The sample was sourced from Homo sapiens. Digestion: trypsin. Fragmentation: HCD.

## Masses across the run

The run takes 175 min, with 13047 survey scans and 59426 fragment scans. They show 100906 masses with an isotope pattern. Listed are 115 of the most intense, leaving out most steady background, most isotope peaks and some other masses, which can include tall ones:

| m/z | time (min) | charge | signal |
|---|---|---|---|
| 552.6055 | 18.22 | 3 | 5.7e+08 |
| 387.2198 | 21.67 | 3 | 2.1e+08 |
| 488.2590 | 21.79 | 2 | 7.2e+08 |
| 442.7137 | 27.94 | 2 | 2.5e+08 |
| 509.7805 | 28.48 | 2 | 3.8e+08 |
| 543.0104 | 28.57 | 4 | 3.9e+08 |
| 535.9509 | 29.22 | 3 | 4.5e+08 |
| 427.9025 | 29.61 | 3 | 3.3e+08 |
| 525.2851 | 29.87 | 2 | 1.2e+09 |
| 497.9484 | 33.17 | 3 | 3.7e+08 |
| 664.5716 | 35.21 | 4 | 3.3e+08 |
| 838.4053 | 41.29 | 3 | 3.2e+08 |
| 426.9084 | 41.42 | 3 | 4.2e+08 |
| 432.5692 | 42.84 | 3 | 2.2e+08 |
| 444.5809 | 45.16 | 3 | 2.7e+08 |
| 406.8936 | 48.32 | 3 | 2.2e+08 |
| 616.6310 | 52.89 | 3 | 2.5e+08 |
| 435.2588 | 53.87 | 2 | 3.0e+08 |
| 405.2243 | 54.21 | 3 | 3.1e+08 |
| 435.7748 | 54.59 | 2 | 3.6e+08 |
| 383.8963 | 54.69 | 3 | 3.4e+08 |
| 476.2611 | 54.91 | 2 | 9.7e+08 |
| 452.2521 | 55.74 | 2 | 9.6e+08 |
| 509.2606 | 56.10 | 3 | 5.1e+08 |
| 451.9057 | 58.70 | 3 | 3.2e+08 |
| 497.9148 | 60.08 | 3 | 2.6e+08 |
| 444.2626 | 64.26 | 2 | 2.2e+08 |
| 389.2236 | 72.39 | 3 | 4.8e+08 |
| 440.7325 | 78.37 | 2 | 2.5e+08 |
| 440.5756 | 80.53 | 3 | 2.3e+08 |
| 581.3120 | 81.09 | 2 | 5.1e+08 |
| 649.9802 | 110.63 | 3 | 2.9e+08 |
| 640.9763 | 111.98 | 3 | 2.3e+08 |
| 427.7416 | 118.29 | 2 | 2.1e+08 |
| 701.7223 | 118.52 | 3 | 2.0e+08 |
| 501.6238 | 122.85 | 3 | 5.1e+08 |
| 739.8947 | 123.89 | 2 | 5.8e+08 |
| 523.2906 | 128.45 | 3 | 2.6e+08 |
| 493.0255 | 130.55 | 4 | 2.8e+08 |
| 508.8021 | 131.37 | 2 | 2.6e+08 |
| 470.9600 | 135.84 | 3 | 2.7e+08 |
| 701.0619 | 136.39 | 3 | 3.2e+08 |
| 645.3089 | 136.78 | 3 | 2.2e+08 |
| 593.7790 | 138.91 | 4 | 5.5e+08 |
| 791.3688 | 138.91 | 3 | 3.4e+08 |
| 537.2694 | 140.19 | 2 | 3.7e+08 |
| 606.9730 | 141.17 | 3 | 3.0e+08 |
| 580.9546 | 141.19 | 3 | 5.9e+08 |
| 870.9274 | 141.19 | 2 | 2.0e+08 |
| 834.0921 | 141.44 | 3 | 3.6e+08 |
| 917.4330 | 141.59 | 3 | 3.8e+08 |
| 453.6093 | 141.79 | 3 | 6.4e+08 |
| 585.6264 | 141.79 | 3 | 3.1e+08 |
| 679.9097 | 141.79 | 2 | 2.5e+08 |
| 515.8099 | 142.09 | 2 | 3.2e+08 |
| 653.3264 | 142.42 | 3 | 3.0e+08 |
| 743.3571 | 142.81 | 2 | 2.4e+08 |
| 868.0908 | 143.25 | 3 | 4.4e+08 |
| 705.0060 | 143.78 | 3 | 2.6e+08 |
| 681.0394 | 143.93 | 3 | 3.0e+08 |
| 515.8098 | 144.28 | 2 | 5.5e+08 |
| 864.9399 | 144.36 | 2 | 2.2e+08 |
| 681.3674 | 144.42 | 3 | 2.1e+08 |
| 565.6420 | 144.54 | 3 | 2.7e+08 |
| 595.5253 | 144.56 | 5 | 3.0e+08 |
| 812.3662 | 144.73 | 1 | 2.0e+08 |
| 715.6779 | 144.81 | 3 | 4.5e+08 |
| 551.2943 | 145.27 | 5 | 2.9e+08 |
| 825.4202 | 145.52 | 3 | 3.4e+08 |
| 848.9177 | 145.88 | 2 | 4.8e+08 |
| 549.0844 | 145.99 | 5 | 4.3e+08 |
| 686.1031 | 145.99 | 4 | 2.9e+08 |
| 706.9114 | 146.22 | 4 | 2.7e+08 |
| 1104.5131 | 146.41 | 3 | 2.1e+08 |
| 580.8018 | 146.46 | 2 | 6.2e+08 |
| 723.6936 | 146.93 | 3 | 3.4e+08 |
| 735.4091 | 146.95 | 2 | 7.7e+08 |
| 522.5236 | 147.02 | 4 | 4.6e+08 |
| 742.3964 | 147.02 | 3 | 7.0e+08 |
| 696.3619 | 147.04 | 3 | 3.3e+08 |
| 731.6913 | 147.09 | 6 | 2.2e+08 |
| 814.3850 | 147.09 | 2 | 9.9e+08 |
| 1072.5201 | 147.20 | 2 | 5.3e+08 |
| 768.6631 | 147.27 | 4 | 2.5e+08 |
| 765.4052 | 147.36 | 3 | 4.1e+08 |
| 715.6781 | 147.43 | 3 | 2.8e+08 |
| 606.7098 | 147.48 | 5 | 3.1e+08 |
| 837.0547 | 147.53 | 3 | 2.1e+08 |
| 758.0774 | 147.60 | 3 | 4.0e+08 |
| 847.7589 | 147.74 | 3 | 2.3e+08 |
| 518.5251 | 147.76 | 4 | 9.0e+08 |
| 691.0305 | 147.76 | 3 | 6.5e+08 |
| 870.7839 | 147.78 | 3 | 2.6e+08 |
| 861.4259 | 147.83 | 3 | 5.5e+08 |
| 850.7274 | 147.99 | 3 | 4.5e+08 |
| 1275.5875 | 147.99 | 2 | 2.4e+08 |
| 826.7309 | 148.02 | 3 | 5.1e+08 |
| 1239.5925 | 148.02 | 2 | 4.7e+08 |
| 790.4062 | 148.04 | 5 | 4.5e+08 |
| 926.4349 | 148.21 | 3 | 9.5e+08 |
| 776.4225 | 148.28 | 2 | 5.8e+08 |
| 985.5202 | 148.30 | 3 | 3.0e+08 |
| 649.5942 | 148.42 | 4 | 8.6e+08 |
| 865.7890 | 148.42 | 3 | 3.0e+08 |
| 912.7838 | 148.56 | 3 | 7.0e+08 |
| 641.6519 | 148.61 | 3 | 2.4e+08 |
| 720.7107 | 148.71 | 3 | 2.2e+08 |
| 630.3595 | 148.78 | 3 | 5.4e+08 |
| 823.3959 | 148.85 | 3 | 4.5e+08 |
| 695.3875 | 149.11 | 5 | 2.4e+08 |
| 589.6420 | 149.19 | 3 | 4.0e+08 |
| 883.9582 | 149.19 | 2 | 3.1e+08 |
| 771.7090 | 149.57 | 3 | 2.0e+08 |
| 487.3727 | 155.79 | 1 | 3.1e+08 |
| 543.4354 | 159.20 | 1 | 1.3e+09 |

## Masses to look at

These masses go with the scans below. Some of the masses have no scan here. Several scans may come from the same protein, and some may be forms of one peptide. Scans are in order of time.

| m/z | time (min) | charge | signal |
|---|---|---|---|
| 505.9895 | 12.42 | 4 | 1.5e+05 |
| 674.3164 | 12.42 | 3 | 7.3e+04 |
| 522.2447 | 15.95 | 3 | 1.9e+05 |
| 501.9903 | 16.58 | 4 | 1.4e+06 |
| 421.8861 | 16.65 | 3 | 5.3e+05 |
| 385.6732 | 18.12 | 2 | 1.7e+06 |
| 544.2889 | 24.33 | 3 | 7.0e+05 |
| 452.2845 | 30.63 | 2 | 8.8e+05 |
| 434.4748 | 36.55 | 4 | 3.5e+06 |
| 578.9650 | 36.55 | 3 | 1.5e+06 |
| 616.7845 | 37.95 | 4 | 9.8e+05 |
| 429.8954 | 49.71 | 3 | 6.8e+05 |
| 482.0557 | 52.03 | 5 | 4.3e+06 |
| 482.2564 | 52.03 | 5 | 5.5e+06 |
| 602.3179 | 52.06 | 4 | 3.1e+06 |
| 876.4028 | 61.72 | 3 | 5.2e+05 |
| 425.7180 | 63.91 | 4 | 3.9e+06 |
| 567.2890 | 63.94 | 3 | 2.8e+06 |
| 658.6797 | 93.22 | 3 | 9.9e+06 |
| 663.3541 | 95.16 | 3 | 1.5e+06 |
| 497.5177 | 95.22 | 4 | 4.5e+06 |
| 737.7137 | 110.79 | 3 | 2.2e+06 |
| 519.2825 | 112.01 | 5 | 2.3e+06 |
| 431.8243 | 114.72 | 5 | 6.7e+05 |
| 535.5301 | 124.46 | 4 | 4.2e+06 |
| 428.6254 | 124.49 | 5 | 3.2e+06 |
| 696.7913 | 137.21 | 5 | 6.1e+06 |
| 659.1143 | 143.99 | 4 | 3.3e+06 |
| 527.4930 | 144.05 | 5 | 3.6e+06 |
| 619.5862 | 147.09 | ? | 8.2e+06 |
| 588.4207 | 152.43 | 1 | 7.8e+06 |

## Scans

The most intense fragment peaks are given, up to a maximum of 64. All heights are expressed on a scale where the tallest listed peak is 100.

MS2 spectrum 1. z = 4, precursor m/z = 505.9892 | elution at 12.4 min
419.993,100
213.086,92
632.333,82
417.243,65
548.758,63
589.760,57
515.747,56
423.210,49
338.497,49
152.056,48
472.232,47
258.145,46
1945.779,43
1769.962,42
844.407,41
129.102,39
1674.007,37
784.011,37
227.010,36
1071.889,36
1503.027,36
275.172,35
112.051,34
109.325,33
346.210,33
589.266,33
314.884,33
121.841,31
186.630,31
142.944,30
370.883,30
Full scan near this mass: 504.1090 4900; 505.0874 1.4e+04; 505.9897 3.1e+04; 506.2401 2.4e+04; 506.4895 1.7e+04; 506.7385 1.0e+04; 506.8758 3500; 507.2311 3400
Peak labels:
- 129.102: y1-18
- 258.145: b2
- 275.172: y2
- 346.210: y3
- 417.243: y4
- 472.232: b8(2+)
- 515.747: b9(2+)
- 589.266: b10(2+)
- 632.333: y6
- 844.407: y8
Ranking:
1) KERNTDQASM[Oxidation]PDNTAAQK [90%]
Protein: Myosin-9 (MYH9, P35579) (or a close relative)

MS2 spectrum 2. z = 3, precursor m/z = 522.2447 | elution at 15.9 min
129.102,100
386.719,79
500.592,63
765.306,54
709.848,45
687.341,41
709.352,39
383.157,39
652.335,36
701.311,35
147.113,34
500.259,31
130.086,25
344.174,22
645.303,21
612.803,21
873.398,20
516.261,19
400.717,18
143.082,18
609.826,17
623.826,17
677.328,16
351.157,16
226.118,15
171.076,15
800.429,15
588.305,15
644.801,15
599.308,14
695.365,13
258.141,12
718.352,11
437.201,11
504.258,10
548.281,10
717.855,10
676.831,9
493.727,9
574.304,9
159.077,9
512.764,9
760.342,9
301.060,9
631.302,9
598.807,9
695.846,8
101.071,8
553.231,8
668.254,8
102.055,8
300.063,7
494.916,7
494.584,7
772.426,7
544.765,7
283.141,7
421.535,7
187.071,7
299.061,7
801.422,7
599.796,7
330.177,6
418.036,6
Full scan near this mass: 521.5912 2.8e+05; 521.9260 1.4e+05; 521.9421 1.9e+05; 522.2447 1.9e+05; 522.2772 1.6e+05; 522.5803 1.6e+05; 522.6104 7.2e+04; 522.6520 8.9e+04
Peak labels:
- 102.055: imm. E
- 129.102: y1-18
- 130.086: y1-17
- 147.113: y1
- 344.174: b6(2+)
- 351.157: y7-64(2+)
- 383.157: y7(2+)
- 400.717: b7(2+)
- 553.231: y5
- 668.254: y6
- 687.341: b6
- 701.311: y7-64
- 765.306: y7
- 772.426: a7
- 800.429: b7
Ranking:
1) TRDKGEIPDDM[Oxidation]GSK [90%]
Protein: Disks large homolog 1 (DLG1, Q12959)

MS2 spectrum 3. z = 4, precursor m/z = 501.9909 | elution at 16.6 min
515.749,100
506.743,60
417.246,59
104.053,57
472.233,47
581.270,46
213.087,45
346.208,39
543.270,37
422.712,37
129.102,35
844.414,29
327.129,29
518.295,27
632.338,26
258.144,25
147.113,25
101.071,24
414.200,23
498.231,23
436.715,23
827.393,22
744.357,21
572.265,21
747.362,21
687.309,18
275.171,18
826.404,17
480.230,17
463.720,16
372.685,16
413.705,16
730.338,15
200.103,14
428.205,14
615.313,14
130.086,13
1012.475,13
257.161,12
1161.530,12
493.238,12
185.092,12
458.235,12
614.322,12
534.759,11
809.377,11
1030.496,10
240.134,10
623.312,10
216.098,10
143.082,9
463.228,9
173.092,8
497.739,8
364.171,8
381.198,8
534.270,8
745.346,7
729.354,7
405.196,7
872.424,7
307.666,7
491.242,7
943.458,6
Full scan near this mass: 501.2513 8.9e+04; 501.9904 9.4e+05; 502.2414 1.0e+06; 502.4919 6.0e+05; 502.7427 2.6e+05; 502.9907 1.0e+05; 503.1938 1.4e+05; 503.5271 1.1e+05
Relative to scan 1, the neutral mass is about 15.99 Da lighter. The peaks in common include scan 1's b2, b8(2+), b9(2+), y2, y3, y4, y6 and y8. Moved by the same mass, divided by the ion's charge: scan 1's b10(2+) to 581.270.
Peak labels:
- 101.071: imm. Q
- 104.053: imm. M
- 129.102: y1-18
- 130.086: y1-17
- 143.082: int. AA
- 147.113: y1
- 173.092: int. TA
- 185.092: int. PD-28
- 200.103: int. QA
- 213.087: int. PD
- 216.098: int. NT
- 240.134: b2-18
- 257.161: y2-18
- 258.144: b2
- 275.171: y2
- 307.666: y6-18(2+)
- 327.129: int. PDN
- 346.208: y3
- 364.171: b6-17(2+)
- 372.685: b6(2+)
- 413.705: y8-18(2+)
- 414.200: y8-17(2+)
- 417.246: y4
- 422.712: y8(2+)
- 428.205: b7-17(2+)
- 436.715: b7(2+)
- 463.228: b8-18(2+)
- 463.720: b8-17(2+)
- 472.233: b8(2+)
- 497.739: precursor-17(4+)
- 506.743: b9-18(2+)
- 515.749: b9(2+)
- 518.295: y5
- 572.265: b10-18(2+)
- 581.270: b10(2+)
- 614.322: y6-18
- 615.313: y6-17
- 632.338: y6
- 687.309: b12(2+)
- 729.354: y7-18
- 730.338: y7-17
- 744.357: b6
- 747.362: y7
- 826.404: y8-18
- 827.393: y8-17
- 844.414: y8
- 872.424: b7
- 943.458: b8
- 1012.475: b9-18
- 1030.496: b9
- 1161.530: b10
Ranking:
1) KERNTDQASMPDNTAAQK [99%]
Protein: Myosin-9 (MYH9, P35579) (or a close relative)

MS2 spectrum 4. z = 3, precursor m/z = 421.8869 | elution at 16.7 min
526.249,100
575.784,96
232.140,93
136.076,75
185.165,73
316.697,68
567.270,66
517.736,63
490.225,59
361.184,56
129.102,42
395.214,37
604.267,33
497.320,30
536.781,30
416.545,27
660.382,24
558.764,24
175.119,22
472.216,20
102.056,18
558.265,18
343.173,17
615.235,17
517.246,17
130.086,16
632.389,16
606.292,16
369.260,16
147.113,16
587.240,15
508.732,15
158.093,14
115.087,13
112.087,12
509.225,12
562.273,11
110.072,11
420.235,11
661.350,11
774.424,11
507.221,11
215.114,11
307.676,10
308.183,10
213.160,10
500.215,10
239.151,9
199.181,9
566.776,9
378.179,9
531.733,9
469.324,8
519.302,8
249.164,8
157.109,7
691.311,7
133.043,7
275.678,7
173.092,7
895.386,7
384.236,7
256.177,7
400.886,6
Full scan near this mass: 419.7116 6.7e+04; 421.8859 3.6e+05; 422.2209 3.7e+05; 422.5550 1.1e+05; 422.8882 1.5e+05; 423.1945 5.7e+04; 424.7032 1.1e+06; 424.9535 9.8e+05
Peak labels:
- 102.056: imm. E
- 112.087: imm. R-17
- 136.076: imm. Y
- 157.109: y1-18
- 158.093: y1-17
- 175.119: y1
- 185.165: a2
- 213.160: b2
- 215.114: y2-17
- 232.140: y2
- 249.164: b4(2+)
- 256.177: int. VR
- 343.173: y3-18
- 361.184: y3
- 369.260: b3
- 384.236: int. VRQ
- 469.324: a4
- 472.216: y4-18
- 490.225: y4
- 497.320: b4
- 517.246: y8-18(2+)
- 517.736: y8-17(2+)
- 526.249: y8(2+)
- 562.273: int. RQYN
- 566.776: y9-18(2+)
- 567.270: y9-17(2+)
- 575.784: y9(2+)
- 587.240: y5-17
- 604.267: y5
- 632.389: a5
- 660.382: b5
- 774.424: b6
- 895.386: y7
Ranking:
1) LVRQYNEEGR [99%]
Protein: Heterogeneous nuclear ribonucleoprotein U-like protein 1 (HNRNPUL1, Q9BUJ2)

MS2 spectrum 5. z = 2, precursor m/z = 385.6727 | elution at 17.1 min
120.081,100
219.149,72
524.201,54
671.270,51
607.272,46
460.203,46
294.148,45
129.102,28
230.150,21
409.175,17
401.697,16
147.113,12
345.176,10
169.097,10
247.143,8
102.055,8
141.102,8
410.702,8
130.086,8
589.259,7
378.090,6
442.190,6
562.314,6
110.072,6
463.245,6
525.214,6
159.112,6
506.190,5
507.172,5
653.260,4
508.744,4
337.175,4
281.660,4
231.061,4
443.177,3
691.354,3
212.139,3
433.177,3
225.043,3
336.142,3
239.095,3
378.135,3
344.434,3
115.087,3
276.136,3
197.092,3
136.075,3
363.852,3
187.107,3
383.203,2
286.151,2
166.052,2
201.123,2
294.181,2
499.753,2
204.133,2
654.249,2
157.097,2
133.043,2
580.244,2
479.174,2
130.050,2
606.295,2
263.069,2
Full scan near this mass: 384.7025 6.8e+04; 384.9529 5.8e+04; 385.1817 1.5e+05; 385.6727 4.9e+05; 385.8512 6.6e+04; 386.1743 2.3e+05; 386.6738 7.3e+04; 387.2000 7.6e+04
Peak labels:
- 102.055: y1-64
- 120.081: imm. F
- 129.102: int. GV-28
- 157.097: int. GV
- 166.052: y1
- 201.123: y2-64
- 219.149: a2
- 247.143: b2
- 345.176: y4-64
- 409.175: y4
- 460.203: y5-64
- 506.190: y5-18
- 524.201: y5
- 607.272: y6-64
- 653.260: y6-18
- 671.270: y6
Ranking:
1) VFDSGVM[Oxidation] [90%]
Protein: Vacuolar protein-sorting-associated protein 36 (VPS36, Q86VN1)

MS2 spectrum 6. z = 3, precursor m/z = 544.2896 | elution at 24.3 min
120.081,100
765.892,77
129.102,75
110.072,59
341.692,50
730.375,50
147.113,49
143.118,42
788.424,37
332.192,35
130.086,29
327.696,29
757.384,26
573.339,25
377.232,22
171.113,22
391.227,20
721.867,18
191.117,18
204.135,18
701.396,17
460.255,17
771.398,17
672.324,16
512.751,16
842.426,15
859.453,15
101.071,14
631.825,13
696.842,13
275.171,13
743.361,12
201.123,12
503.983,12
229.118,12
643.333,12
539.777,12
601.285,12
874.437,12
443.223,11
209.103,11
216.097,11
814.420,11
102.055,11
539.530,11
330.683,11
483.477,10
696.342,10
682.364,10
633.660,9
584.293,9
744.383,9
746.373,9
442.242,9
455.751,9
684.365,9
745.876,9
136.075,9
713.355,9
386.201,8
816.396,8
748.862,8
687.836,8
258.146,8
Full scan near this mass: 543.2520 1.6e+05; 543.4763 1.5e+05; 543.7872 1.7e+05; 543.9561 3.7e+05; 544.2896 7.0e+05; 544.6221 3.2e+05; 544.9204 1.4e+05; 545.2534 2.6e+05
Peak labels:
- 101.071: imm. Q
- 129.102: y1-18
- 130.086: y1-17
- 143.118: a2
- 147.113: y1
- 171.113: b2
- 216.097: int. SQ
- 258.146: y2-17
- 275.171: y2
- 332.192: y3
- 386.201: b7(2+)
- 442.242: y4-18
- 443.223: y4-17
- 460.255: y4
- 573.339: y5
- 643.333: b6
- 684.365: y6-17
- 701.396: y6
- 721.867: y13-17(2+)
- 730.375: y13(2+)
- 757.384: y14-17(2+)
- 765.892: y14(2+)
- 771.398: b7
- 788.424: y7
- 842.426: b8
- 859.453: y8
Ranking:
1) VAGRVC[Carbamidomethyl]QASQLQGQK with an M+1 precursor [99%]
Protein: A-kinase anchor protein 1, mitochondrial (AKAP1, Q92667)

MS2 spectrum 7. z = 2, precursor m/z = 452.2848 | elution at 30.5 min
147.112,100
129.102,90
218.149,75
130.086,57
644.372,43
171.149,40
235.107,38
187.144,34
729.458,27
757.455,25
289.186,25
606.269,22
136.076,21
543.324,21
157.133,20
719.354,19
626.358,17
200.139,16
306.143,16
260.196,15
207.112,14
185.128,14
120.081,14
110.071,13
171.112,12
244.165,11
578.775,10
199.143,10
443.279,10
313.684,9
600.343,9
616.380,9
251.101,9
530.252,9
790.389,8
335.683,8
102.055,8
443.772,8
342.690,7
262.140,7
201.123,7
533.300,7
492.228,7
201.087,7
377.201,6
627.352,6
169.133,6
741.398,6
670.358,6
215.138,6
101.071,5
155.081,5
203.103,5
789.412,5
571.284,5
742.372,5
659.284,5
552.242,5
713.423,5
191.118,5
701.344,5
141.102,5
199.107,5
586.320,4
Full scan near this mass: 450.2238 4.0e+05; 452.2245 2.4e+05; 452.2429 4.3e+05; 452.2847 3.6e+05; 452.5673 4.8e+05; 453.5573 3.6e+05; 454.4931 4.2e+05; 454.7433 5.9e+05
Peak labels:
- 129.102: y1-18
- 130.086: y1-17
- 147.112: y1
- 207.112: b4-17(2+)
- 260.196: y2
- 313.684: b6-18(2+)
- 443.279: precursor-18(2+)
- 443.772: precursor-17(2+)
- 543.324: b5
- 616.380: a6
- 626.358: b6-18
- 644.372: b6
- 729.458: a7
- 757.455: b7
Ranking:
1) RVSSLTLK [50%]
Protein: Neural cell adhesion molecule 1 (NCAM1, P13591), if the peptide is right

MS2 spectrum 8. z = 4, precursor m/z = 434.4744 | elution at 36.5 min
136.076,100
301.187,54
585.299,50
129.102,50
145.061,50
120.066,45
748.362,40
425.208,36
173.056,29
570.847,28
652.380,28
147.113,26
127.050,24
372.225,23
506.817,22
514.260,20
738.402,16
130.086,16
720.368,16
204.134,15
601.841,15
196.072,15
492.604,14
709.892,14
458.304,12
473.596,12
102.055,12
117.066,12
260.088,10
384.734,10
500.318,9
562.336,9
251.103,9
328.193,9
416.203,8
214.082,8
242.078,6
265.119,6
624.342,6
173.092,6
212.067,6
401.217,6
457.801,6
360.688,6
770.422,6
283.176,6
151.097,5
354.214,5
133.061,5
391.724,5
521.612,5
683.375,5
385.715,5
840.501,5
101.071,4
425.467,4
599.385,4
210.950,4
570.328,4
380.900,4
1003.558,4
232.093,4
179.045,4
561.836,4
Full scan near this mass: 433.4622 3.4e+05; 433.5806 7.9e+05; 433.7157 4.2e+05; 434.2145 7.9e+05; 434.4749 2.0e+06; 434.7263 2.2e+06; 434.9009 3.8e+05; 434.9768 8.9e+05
Peak labels:
- 101.071: imm. Q
- 129.102: y1-18
- 130.086: y1-17
- 136.076: imm. Y
- 145.061: a2
- 147.113: y1
- 151.097: y3(2+)
- 173.056: b2
- 204.134: y2
- 232.093: a3
- 242.078: b3-18
- 260.088: b3
- 283.176: y3-18
- 301.187: y3
- 354.214: y4-18
- 372.225: y4
- 380.900: y11(3+)
- 473.596: y13(3+)
- 492.604: y14(3+)
- 500.318: y5
- 506.817: y10(2+)
- 521.612: y15(3+)
- 561.836: y11-18(2+)
- 562.336: y11-17(2+)
- 570.847: y11(2+)
- 599.385: y6
- 652.380: y12(2+)
- 709.892: y13(2+)
- 738.402: y14(2+)
Ranking:
1) DGSGDYQSRGLVKAPGK [99%]
Protein: Misshapen-like kinase 1 (MINK1, Q8N4C8)

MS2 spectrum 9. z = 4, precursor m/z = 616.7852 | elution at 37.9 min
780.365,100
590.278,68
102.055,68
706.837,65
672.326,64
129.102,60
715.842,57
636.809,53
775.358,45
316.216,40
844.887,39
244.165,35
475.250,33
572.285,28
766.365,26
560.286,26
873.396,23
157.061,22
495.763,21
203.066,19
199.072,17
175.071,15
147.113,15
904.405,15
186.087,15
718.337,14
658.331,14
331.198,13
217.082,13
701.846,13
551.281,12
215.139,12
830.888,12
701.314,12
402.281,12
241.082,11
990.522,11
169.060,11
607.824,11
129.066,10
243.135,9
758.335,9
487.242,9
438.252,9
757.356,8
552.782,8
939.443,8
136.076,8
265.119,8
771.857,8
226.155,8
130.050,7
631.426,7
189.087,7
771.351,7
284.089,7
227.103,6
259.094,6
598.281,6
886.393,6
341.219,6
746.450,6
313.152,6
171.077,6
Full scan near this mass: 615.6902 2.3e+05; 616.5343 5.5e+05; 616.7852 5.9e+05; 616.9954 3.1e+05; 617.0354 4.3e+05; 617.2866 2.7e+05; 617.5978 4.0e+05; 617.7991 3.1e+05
Peak labels:
- 102.055: imm. E
- 129.102: y1-18
- 147.113: y1
- 157.061: int. SS-18
- 175.071: int. SS
- 186.087: int. GQ
- 189.087: int. SE-28
- 199.072: int. SE-18
- 217.082: int. SE
- 226.155: y2-18
- 241.082: int. EE-18
- 244.165: y2
- 259.094: int. EE
- 331.198: y3
- 475.250: y5
- 572.285: b10(2+)
- 590.278: y6
- 636.809: b11(2+)
- 672.326: b12(2+)
- 701.314: y7-17
- 706.837: b13-18(2+)
- 715.842: b13(2+)
- 718.337: y7
- 758.335: y8-17
- 771.351: b14-18(2+)
- 771.857: b14-17(2+)
- 775.358: y8
- 780.365: b14(2+)
- 844.887: b15(2+)
- 873.396: b16(2+)
- 886.393: y9-18
- 904.405: y9
Ranking:
1) TRWLNSGRGDEASEEGQN[Deamidated]GSSPK with an M+1 precursor [90%]
Protein: Alpha-adducin (ADD1, P35611)

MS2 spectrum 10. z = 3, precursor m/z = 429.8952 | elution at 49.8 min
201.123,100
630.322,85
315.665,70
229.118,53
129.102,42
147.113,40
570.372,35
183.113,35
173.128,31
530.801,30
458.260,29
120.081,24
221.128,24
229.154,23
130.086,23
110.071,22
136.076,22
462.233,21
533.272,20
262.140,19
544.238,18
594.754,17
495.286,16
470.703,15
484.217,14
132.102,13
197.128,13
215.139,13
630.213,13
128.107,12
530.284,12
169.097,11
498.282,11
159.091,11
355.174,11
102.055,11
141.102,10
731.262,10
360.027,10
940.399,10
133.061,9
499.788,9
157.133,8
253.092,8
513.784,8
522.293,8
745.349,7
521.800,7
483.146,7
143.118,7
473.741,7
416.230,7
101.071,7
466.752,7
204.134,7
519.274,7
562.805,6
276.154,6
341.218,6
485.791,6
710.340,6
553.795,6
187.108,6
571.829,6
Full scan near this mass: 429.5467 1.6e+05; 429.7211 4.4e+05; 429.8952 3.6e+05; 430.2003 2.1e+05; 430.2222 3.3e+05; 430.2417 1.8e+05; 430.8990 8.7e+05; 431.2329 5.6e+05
Peak labels:
- 102.055: imm. E
- 129.102: y1-18
- 130.086: y1-17
- 147.113: y1
- 187.108: y2-17
- 201.123: a2
- 204.134: y2
- 229.118: b2
- 416.230: y7(2+)
- 473.741: y8(2+)
- 498.282: y9-64(2+)
- 530.284: y9(2+)
- 570.372: y5
Ranking:
1) VELDNM[Oxidation]PLRGK [99%]
Protein: Non-POU domain-containing octamer-binding protein (NONO, Q15233)

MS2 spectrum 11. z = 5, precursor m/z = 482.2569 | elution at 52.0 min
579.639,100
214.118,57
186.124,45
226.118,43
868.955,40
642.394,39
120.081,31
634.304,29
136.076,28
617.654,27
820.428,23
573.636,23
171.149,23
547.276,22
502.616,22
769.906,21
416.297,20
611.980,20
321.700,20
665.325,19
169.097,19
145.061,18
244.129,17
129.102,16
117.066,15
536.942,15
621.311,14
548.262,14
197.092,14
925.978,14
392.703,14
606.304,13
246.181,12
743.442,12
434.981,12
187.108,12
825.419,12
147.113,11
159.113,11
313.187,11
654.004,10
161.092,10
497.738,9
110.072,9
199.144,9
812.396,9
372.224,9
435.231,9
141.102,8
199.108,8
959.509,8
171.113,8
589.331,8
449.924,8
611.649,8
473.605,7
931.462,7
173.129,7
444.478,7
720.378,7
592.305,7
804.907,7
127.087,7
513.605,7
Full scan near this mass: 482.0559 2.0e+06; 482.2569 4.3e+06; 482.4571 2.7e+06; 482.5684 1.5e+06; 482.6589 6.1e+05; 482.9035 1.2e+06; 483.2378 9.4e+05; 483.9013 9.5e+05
Peak labels:
- 110.072: imm. H
- 117.066: a2
- 129.102: y1-18
- 145.061: b2
- 147.113: y1
- 159.113: int. SV-28
- 169.097: int. SV-18
- 171.113: int. PT-28
- 171.149: int. VV-28
- 186.124: int. VN-28
- 187.108: int. SV
- 199.108: int. PT
- 199.144: int. VV
- 214.118: int. VN
- 226.118: b3-18
- 244.129: b3
- 313.187: y5-17(2+)
- 321.700: y5(2+)
- 372.224: y6(2+)
- 416.297: y3
- 513.605: y13(3+)
- 579.639: y15(3+)
- 617.654: y16(3+)
- 621.311: b18(3+)
- 642.394: y5
- 743.442: y6
- 769.906: y13(2+)
- 820.428: y14(2+)
- 868.955: y15(2+)
- 925.978: y16(2+)
- 931.462: b18(2+)
- 959.509: y8
Ranking:
1) GSVVNVNPTNTRAHSETPEIRK with an M+1 precursor [98%]
Protein: Misshapen-like kinase 1 (MINK1, Q8N4C8)

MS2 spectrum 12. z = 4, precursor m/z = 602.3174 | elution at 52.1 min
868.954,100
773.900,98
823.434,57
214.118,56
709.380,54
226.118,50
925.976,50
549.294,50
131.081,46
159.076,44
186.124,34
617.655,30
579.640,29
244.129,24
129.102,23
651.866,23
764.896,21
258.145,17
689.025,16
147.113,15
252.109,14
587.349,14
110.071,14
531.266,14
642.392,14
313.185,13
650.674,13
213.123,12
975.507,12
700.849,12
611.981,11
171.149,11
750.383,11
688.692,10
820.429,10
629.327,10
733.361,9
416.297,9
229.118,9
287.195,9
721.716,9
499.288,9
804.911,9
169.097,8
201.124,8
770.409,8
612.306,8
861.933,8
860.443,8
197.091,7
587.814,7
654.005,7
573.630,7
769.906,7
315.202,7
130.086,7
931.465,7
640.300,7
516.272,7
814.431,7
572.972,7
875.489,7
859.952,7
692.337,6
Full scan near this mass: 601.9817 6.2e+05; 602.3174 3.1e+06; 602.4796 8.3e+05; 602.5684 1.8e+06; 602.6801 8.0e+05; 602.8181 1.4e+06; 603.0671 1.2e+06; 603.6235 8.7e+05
Peak labels:
- 110.071: imm. H
- 129.102: y1-18
- 130.086: y1-17
- 147.113: y1
- 226.118: b3-18
- 244.129: b3
- 313.185: y5-17(2+)
- 416.297: y3
- 579.640: y15(3+)
- 617.655: y16(3+)
- 642.392: y5
- 650.674: y17(3+)
- 688.692: y18(3+)
- 689.025: y18(3+) isotope
- 721.716: y19(3+)
- 750.383: b8-17
- 769.906: y13(2+)
- 770.409: y13(2+) isotope
- 820.429: y14(2+)
- 859.952: y15-18(2+)
- 860.443: y15-17(2+)
- 868.954: y15(2+)
- 925.976: y16(2+)
- 931.465: b18(2+)
- 975.507: y17(2+)
Ranking:
1) GSVVNVNPTNTRAHSETPEIRK [99%]
Protein: Misshapen-like kinase 1 (MINK1, Q8N4C8)

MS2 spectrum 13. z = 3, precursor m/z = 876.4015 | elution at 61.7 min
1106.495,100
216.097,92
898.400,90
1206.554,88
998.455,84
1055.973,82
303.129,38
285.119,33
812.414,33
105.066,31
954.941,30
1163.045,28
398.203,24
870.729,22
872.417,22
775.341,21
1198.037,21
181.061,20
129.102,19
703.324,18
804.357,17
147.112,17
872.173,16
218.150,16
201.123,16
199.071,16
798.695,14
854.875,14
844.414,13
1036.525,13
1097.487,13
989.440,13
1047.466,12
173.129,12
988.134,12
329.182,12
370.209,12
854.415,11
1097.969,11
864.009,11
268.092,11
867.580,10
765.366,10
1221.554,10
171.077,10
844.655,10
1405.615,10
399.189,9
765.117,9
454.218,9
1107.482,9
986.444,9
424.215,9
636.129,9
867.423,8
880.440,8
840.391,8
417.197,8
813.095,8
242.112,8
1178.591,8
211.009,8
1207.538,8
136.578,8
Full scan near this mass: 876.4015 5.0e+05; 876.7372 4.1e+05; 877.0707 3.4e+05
Peak labels:
- 129.102: y1-18
- 147.112: y1
- 199.071: b2-17
- 201.123: y2-17
- 216.097: b2
- 218.150: y2
- 285.119: b3-18
- 303.129: b3
- 329.182: y3-18
- 398.203: b4-18
- 399.189: b4-17
- 417.197: int. SLTN[Deamidated]
- 703.324: y13(2+)
- 775.341: y7
- 804.357: y15(2+)
- 854.875: y16(2+)
- 870.729: precursor-17(3+)
- 898.400: y17(2+)
- 954.941: y18(2+)
- 989.440: y19-18(2+)
- 998.455: y19(2+)
- 1047.466: y20-17(2+)
- 1055.973: y20(2+)
- 1097.487: y21-18(2+)
- 1097.969: y21-17(2+)
- 1106.495: y21(2+)
- 1163.045: y22(2+)
- 1198.037: y23-17(2+)
- 1206.554: y23(2+)
Ranking:
1) SQSLTN[Deamidated]SLSTSDTSQRGTPSEDEAK [99%]
Protein: Synapsin-3 (SYN3, O14994)

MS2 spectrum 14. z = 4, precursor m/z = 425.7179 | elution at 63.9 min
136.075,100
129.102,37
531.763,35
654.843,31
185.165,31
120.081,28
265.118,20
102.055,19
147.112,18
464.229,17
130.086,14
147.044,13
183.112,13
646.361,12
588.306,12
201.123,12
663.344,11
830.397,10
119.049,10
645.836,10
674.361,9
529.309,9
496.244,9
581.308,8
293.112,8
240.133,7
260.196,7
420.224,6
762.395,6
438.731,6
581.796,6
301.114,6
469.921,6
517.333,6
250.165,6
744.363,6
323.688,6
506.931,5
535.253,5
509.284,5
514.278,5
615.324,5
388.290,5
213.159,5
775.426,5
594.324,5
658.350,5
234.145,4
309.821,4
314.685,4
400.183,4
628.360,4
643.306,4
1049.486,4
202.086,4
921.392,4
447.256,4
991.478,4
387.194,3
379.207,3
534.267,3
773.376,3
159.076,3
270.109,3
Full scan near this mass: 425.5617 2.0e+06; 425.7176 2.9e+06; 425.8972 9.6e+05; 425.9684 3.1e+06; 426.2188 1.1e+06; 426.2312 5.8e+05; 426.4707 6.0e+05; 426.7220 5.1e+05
Peak labels:
- 102.055: imm. E
- 120.081: imm. F
- 129.102: y1-18
- 130.086: y1-17
- 136.075: imm. Y
- 147.112: y1
- 250.165: y4-18(2+)
- 260.196: y2
- 265.118: a2
- 293.112: b2
- 314.685: y5-18(2+)
- 323.688: y5(2+)
- 379.207: y6-18(2+)
- 388.290: y3
- 469.921: y11(3+)
- 517.333: y4
- 534.267: int. FRTE
- 581.308: y9(2+)
- 628.360: y5-18
- 645.836: y10-18(2+)
- 654.843: y10(2+)
- 775.426: y6
Ranking:
1) YEVFRTEEEEKIK [99%]
Protein: Ubiquitin carboxyl-terminal hydrolase isozyme L3 (UCHL3, P15374)
Probably mixed in: VIADNVKDWSK (3+, m/z 425.56): b2 213.159, y2 234.145, y3 420.224, y4 535.253, y5 663.344, y8 991.478

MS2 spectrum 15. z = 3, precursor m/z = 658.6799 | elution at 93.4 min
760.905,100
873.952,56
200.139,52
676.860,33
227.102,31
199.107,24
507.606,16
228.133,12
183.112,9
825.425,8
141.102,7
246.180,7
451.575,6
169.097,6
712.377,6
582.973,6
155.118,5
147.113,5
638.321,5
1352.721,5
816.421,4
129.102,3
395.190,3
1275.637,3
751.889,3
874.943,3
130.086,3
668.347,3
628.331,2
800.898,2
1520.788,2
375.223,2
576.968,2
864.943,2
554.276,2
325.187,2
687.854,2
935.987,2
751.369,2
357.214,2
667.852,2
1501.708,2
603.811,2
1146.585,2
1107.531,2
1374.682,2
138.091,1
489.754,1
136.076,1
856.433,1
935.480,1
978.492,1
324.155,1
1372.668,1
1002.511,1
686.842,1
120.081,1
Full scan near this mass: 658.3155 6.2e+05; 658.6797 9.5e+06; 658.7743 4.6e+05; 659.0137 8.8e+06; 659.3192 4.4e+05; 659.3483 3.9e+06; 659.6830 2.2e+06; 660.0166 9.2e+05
Peak labels: no assignments
Ranking: not identified

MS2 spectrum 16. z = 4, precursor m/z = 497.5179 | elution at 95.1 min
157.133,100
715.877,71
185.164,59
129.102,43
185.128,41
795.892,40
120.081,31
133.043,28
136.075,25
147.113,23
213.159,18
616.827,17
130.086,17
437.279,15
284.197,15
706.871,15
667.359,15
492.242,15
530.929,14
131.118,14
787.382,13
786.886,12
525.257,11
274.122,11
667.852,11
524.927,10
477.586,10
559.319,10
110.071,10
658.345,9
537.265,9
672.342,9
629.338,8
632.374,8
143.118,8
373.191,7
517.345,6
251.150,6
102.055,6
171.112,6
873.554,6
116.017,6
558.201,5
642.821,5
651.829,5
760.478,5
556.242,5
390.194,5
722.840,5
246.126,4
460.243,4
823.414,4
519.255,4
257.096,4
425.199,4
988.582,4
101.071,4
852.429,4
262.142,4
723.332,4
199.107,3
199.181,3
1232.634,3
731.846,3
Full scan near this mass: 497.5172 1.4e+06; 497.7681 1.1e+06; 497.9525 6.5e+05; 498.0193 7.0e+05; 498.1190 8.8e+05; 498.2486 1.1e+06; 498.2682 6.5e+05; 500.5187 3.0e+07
Peak labels:
- 102.055: imm. E
- 129.102: y1-18
- 130.086: y1-17
- 133.043: imm. C(cam)
- 147.113: y1
- 157.133: a2
- 171.112: int. PT-28
- 185.128: b2
- 185.164: int. IV-28
- 199.107: int. PT
- 213.159: int. IV
- 246.126: int. IC[Carbamidomethyl]-28
- 274.122: int. IC[Carbamidomethyl]
- 284.197: b3
- 373.191: int. VIC[Carbamidomethyl]
- 437.279: y7(2+)
- 477.586: y12(3+)
- 517.345: y4
- 530.929: y13(3+)
- 558.201: int. PTDED
- 559.319: y9(2+)
- 616.827: y10(2+)
- 632.374: y5
- 658.345: y11-18(2+)
- 667.359: y11(2+)
- 706.871: y12-18(2+)
- 715.877: y12(2+)
- 786.886: y13-18(2+)
- 787.382: y13-17(2+)
- 795.892: y13(2+)
- 852.429: y14(2+)
- 873.554: y7
- 988.582: y8
- 1232.634: y10
Ranking:
1) AIVIC[Carbamidomethyl]PTDEDLKDRTIK [99%]
Protein: Heterogeneous nuclear ribonucleoprotein U-like protein 1 (HNRNPUL1, Q9BUJ2)

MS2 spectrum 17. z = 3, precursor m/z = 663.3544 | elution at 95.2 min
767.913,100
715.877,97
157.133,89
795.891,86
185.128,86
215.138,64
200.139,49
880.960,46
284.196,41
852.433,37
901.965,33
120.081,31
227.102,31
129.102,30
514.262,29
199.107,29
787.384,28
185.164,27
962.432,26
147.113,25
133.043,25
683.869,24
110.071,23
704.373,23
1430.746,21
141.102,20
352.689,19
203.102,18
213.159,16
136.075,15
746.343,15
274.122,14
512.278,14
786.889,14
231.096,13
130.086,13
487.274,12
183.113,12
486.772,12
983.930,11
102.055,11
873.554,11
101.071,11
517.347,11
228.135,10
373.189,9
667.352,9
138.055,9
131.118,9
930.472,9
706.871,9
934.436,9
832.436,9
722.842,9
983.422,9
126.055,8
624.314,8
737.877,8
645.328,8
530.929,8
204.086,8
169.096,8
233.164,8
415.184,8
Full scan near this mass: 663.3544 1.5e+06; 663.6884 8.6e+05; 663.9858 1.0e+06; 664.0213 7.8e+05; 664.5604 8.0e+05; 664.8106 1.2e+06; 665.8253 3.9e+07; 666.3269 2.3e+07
Peak labels:
- 102.055: imm. E
- 129.102: y1-18
- 130.086: y1-17
- 133.043: imm. C(cam)
- 147.113: y1
- 157.133: a2
- 185.128: b2
- 284.196: b3
- 373.189: int. VIC[Carbamidomethyl]
- 517.347: y4
- 667.352: y11(2+)
- 706.871: y12-18(2+)
- 715.877: y12(2+)
- 786.889: y13-18(2+)
- 787.384: y13-17(2+)
- 795.891: y13(2+)
- 852.433: y14(2+)
- 873.554: y7
- 901.965: y15(2+)
- 1430.746: y12
Ranking:
1) AIVIC[Carbamidomethyl]PTDEDLKDRTIK with an M+1 precursor [99%]
Protein: Heterogeneous nuclear ribonucleoprotein U-like protein 1 (HNRNPUL1, Q9BUJ2)

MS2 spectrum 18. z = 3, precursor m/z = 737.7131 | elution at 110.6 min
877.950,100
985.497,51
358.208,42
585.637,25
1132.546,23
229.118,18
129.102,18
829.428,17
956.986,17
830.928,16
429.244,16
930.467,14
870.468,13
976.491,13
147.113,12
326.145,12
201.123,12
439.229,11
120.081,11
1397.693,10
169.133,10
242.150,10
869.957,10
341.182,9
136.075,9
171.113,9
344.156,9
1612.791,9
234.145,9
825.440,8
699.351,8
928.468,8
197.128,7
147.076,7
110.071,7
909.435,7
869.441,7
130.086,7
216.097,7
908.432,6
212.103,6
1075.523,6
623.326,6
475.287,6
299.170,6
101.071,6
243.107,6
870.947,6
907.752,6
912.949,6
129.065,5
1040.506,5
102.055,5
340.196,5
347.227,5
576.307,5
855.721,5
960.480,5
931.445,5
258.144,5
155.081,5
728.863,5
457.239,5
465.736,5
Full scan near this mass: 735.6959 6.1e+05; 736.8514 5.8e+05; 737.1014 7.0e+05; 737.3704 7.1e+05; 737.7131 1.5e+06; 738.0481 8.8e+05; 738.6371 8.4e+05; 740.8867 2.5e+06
Peak labels:
- 101.071: a2
- 102.055: imm. E
- 120.081: imm. F
- 129.065: b2
- 129.102: y1-18
- 130.086: y1-17
- 147.113: y1
- 155.081: int. PG
- 171.113: int. IG
- 212.103: int. PN
- 216.097: int. GGT
- 242.150: b3
- 299.170: b4
- 340.196: y3-18
- 341.182: y3-17
- 358.208: y3
- 429.244: y4
- 439.229: b6-18
- 457.239: b6
- 465.736: y9(2+)
- 576.307: y5
- 829.428: y16(2+)
- 869.441: b10
- 877.950: y17(2+)
- 928.468: y18(2+)
- 930.467: y9
- 956.986: y19(2+)
- 976.491: y20-18(2+)
- 985.497: y20(2+)
Ranking:
1) GAIGGTPPAFNRAAPGAEFAPNK [99%]
Protein: Non-POU domain-containing octamer-binding protein (NONO, Q15233)

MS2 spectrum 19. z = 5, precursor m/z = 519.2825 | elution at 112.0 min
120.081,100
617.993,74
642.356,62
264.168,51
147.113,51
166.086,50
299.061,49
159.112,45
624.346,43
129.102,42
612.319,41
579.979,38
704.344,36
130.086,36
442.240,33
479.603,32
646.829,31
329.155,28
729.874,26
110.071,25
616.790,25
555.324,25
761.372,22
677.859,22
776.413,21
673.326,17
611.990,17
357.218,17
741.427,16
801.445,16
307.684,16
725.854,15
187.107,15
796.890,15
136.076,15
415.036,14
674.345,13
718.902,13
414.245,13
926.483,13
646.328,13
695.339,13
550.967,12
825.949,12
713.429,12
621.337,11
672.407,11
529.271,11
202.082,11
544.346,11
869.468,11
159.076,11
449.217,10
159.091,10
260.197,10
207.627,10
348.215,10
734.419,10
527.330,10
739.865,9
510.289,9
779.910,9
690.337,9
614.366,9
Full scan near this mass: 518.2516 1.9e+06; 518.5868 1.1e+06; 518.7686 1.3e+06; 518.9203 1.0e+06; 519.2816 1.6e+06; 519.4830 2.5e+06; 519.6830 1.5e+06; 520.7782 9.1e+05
Peak labels:
- 110.071: imm. H
- 129.102: y1-18
- 130.086: y1-17
- 147.113: y1
- 159.076: int. AS
- 159.112: int. SV-28
- 187.107: int. SV
- 202.082: int. NS
- 260.197: y2
- 329.155: b3
- 414.245: a4
- 442.240: b4
- 479.603: y14(3+)
- 527.330: a5
- 544.346: y6
- 550.967: y16(3+)
- 555.324: b5
- 579.979: y17(3+)
- 617.993: y18(3+)
- 624.346: b6-18
- 642.356: b6
- 672.407: y7
- 713.429: a7
- 718.902: y14(2+)
- 741.427: b7
- 776.413: y15(2+)
- 801.445: y8
- 825.949: y16(2+)
- 869.468: y17(2+)
- 926.483: y18(2+)
Ranking:
1) GDRIISVNSVDLRAASHEQAAAALK [99%]
Protein: Disks large homolog 1 (DLG1, Q12959)

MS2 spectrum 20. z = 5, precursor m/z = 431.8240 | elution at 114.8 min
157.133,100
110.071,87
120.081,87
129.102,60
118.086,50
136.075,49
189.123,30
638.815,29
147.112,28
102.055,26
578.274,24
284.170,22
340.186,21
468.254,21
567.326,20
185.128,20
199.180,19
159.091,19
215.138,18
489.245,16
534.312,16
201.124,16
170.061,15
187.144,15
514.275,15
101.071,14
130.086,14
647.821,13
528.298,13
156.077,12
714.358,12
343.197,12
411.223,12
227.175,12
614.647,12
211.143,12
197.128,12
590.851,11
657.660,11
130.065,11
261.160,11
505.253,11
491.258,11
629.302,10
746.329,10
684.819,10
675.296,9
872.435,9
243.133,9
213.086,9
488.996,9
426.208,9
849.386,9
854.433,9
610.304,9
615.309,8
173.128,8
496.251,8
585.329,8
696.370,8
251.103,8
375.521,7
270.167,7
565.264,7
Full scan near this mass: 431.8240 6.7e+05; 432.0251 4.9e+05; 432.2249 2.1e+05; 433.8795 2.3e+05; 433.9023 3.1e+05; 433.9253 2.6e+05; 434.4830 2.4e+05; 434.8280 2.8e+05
Peak labels:
- 102.055: imm. E
- 110.071: imm. H
- 120.081: imm. F
- 129.102: y1-18
- 130.086: y1-17
- 147.112: y1
- 157.133: a2
- 185.128: b2
- 284.170: y2
- 514.275: y4-64
- 578.274: y4
- 614.647: y16(3+)
- 629.302: y11(2+)
- 657.660: y17(3+)
- 684.819: y12-18(2+)
- 849.386: y7
- 854.433: b16-17(2+)
Ranking:
1) AIEIRSVETGHLDGVFM[Oxidation]HK [90%]
Protein: Misshapen-like kinase 1 (MINK1, Q8N4C8) (or a close relative)

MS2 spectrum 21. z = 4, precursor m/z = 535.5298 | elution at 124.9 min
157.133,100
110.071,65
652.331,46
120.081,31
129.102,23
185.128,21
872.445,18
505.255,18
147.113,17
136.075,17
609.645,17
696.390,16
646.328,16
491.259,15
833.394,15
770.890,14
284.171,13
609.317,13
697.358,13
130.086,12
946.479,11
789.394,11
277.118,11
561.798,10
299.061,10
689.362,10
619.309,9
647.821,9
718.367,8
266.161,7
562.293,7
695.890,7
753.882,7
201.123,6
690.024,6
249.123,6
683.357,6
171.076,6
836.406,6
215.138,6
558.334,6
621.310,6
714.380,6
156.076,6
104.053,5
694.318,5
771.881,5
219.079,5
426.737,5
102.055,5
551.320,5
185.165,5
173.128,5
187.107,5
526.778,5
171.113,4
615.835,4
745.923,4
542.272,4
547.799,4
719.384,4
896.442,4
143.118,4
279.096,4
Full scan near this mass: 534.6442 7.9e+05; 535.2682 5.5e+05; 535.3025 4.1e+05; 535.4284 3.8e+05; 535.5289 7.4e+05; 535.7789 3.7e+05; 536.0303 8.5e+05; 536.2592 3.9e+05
Relative to scan 20, this peptide measures about 15.99 Da lighter. Recurring here: scan 20's b2, y1 and y2. Moved by the same mass, divided by the ion's charge: that scan's y7 to 833.394, y11(2+) to 621.310, y16(3+) to 609.317, y17(3+) to 652.331.
Peak labels:
- 102.055: imm. E
- 104.053: imm. M
- 110.071: imm. H
- 120.081: imm. F
- 129.102: y1-18
- 130.086: y1-17
- 147.113: y1
- 157.133: a2
- 185.128: b2
- 187.107: int. SV
- 266.161: y2-18
- 284.171: y2
- 542.272: y9(2+)
- 609.317: y16(3+)
- 619.309: b17(3+)
- 621.310: y11(2+)
- 652.331: y17(3+)
- 690.024: y18(3+)
- 718.367: y6
- 833.394: y7
- 946.479: y8
Ranking:
1) AIEIRSVETGHLDGVFMHK [99%]
Protein: Misshapen-like kinase 1 (MINK1, Q8N4C8) (or a close relative)

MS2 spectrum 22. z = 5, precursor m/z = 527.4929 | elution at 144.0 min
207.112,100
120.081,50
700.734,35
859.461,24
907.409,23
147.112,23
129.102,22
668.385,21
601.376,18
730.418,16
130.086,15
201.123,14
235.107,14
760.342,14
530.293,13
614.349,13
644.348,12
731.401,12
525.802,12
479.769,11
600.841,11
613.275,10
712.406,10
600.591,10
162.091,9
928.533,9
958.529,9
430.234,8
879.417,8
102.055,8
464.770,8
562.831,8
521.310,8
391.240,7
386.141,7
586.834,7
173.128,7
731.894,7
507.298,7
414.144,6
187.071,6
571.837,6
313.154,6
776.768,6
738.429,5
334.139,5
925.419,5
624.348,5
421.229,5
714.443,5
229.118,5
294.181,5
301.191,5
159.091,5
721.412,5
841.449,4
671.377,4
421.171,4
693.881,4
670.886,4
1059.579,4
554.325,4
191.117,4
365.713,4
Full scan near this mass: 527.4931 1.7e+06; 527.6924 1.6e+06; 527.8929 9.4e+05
Peak labels:
- 102.055: imm. E
- 120.081: imm. F
- 129.102: y1-18
- 130.086: y1-17
- 147.112: y1
- 173.128: int. TV-28
- 187.071: int. AD
- 201.123: int. TV
- 207.112: a2
- 229.118: int. DL
- 235.107: b2
- 301.191: y5(2+)
- 334.139: int. FAD
- 365.713: y6(2+)
- 421.171: b4
- 421.229: y7-18(2+)
- 430.234: y7(2+)
- 479.769: y8(2+)
- 530.293: y9(2+)
- 586.834: y10(2+)
- 601.376: y5
- 624.348: b11(2+)
- 644.348: y11(2+)
- 668.385: y17(3+)
- 693.881: y12(2+)
- 700.734: y18(3+)
- 712.406: y6-18
- 714.443: int. PHRPLL
- 730.418: y6
- 731.401: b13(2+)
- 738.429: y19(3+)
- 776.768: y20(3+)
- 841.449: y7-18
- 859.461: y7
- 958.529: y8
- 1059.579: y9
Ranking:
1) SFADLPHRPLLVDLTVEEGQRLK [99%]
Protein: Misshapen-like kinase 1 (MINK1, Q8N4C8)

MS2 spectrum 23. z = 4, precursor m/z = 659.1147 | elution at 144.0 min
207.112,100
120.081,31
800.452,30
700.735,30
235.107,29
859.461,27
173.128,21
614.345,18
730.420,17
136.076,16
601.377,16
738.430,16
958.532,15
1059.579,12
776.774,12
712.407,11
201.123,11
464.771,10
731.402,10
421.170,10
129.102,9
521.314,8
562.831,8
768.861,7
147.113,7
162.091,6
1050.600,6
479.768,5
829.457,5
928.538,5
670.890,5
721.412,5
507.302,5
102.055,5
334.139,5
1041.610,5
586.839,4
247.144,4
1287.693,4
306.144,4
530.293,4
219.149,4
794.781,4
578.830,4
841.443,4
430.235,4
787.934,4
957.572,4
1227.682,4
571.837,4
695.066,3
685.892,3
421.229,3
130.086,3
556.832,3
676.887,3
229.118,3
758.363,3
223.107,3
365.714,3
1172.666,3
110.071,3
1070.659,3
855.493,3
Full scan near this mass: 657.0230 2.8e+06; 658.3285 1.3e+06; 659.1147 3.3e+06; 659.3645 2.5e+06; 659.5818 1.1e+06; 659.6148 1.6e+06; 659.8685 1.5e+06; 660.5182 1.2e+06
The same neutral mass as scan 22, in a different charge state and at about the same time. Shared peaks include that scan's y8, y8(2+), y9, y9(2+), y10(2+), y18(3+), y19(3+) and y20(3+).
Peak labels:
- 102.055: imm. E
- 110.071: imm. H
- 120.081: imm. F
- 129.102: y1-18
- 130.086: y1-17
- 147.113: y1
- 173.128: int. TV-28
- 201.123: int. TV
- 207.112: a2
- 229.118: int. DL
- 235.107: b2
- 306.144: b3
- 334.139: int. FAD
- 365.714: y6(2+)
- 421.170: b4
- 421.229: y7-18(2+)
- 430.235: y7(2+)
- 479.768: y8(2+)
- 530.293: y9(2+)
- 586.839: y10(2+)
- 601.377: y5
- 700.735: y18(3+)
- 712.407: y6-18
- 730.420: y6
- 731.402: b13(2+)
- 738.430: y19(3+)
- 776.774: y20(3+)
- 787.934: b14(2+)
- 800.452: y21(3+)
- 829.457: b15-18(2+)
- 855.493: y15(2+)
- 859.461: y7
- 958.532: y8
- 1050.600: y18(2+)
- 1059.579: y9
- 1172.666: y10
- 1287.693: y11
Ranking:
1) SFADLPHRPLLVDLTVEEGQRLK [99%]
Protein: Misshapen-like kinase 1 (MINK1, Q8N4C8)

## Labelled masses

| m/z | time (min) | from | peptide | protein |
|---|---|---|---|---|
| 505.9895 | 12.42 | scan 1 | KERNTDQASM[Oxidation]PDNTAAQK | MYH9 (or a close relative) |
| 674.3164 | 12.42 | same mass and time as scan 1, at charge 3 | KERNTDQASM[Oxidation]PDNTAAQK | MYH9 (or a close relative) |
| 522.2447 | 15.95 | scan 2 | TRDKGEIPDDM[Oxidation]GSK | DLG1 |
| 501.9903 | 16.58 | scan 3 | KERNTDQASMPDNTAAQK | MYH9 (or a close relative) |
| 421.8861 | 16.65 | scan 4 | LVRQYNEEGR | HNRNPUL1 |
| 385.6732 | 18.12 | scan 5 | VFDSGVM[Oxidation] | VPS36 |
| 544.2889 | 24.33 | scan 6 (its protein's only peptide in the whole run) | VAGRVC[Carbamidomethyl]QASQLQGQK with an M+1 precursor | AKAP1 (rests on one peptide) |
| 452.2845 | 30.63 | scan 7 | RVSSLTLK (uncertain) | NCAM1, if the peptide is right |
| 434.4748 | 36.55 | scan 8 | DGSGDYQSRGLVKAPGK | MINK1 |
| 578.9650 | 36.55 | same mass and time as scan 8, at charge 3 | DGSGDYQSRGLVKAPGK | MINK1 |
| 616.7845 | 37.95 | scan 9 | TRWLNSGRGDEASEEGQN[Deamidated]GSSPK with an M+1 precursor | ADD1 |
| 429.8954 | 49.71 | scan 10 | VELDNM[Oxidation]PLRGK | NONO |
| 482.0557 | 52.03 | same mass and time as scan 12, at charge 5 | GSVVNVNPTNTRAHSETPEIRK | MINK1 |
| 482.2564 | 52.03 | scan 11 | GSVVNVNPTNTRAHSETPEIRK with an M+1 precursor | MINK1 |
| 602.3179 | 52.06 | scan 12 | GSVVNVNPTNTRAHSETPEIRK | MINK1 |
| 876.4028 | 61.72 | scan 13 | SQSLTN[Deamidated]SLSTSDTSQRGTPSEDEAK | SYN3 |
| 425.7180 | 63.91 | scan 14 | YEVFRTEEEEKIK | UCHL3 |
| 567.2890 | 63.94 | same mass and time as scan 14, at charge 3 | YEVFRTEEEEKIK | UCHL3 |
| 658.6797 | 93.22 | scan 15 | unknown | - |
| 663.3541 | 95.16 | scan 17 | AIVIC[Carbamidomethyl]PTDEDLKDRTIK with an M+1 precursor | HNRNPUL1 |
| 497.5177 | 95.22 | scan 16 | AIVIC[Carbamidomethyl]PTDEDLKDRTIK | HNRNPUL1 |
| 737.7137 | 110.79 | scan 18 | GAIGGTPPAFNRAAPGAEFAPNK | NONO |
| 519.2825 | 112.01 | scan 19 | GDRIISVNSVDLRAASHEQAAAALK | DLG1 |
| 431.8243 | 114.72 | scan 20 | AIEIRSVETGHLDGVFM[Oxidation]HK | MINK1 (or a close relative) |
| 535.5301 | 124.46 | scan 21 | AIEIRSVETGHLDGVFMHK | MINK1 (or a close relative) |
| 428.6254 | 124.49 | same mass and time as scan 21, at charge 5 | AIEIRSVETGHLDGVFMHK | MINK1 (or a close relative) |
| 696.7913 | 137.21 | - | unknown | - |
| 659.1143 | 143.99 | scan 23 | SFADLPHRPLLVDLTVEEGQRLK | MINK1 |
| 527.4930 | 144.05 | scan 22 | SFADLPHRPLLVDLTVEEGQRLK | MINK1 |
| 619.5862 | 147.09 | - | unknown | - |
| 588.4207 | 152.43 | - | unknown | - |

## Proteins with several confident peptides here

- Scans 2 and 19: 2 peptides of Disks large homolog 1 (DLG1, Q12959). These scans cover residues 509-533 and 664-677 of its 904 residues.
- Scans 4, 16 and 17: 2 peptides of Heterogeneous nuclear ribonucleoprotein U-like protein 1 (HNRNPUL1, Q9BUJ2). These scans cover residues 528-544 and 590-599 of its 856 residues.
- Scans 8, 11, 12, 20, 21, 22 and 23: 4 peptides of Misshapen-like kinase 1 (MINK1, Q8N4C8). These scans cover residues 932-948, 992-1013, 1156-1178 and 1273-1291 of its 1332 residues. 1 of the peptides could also come from a close relative.
- Scans 10 and 18: 2 peptides of Non-POU domain-containing octamer-binding protein (NONO, Q15233). These scans cover residues 127-137 and 445-467 of its 471 residues.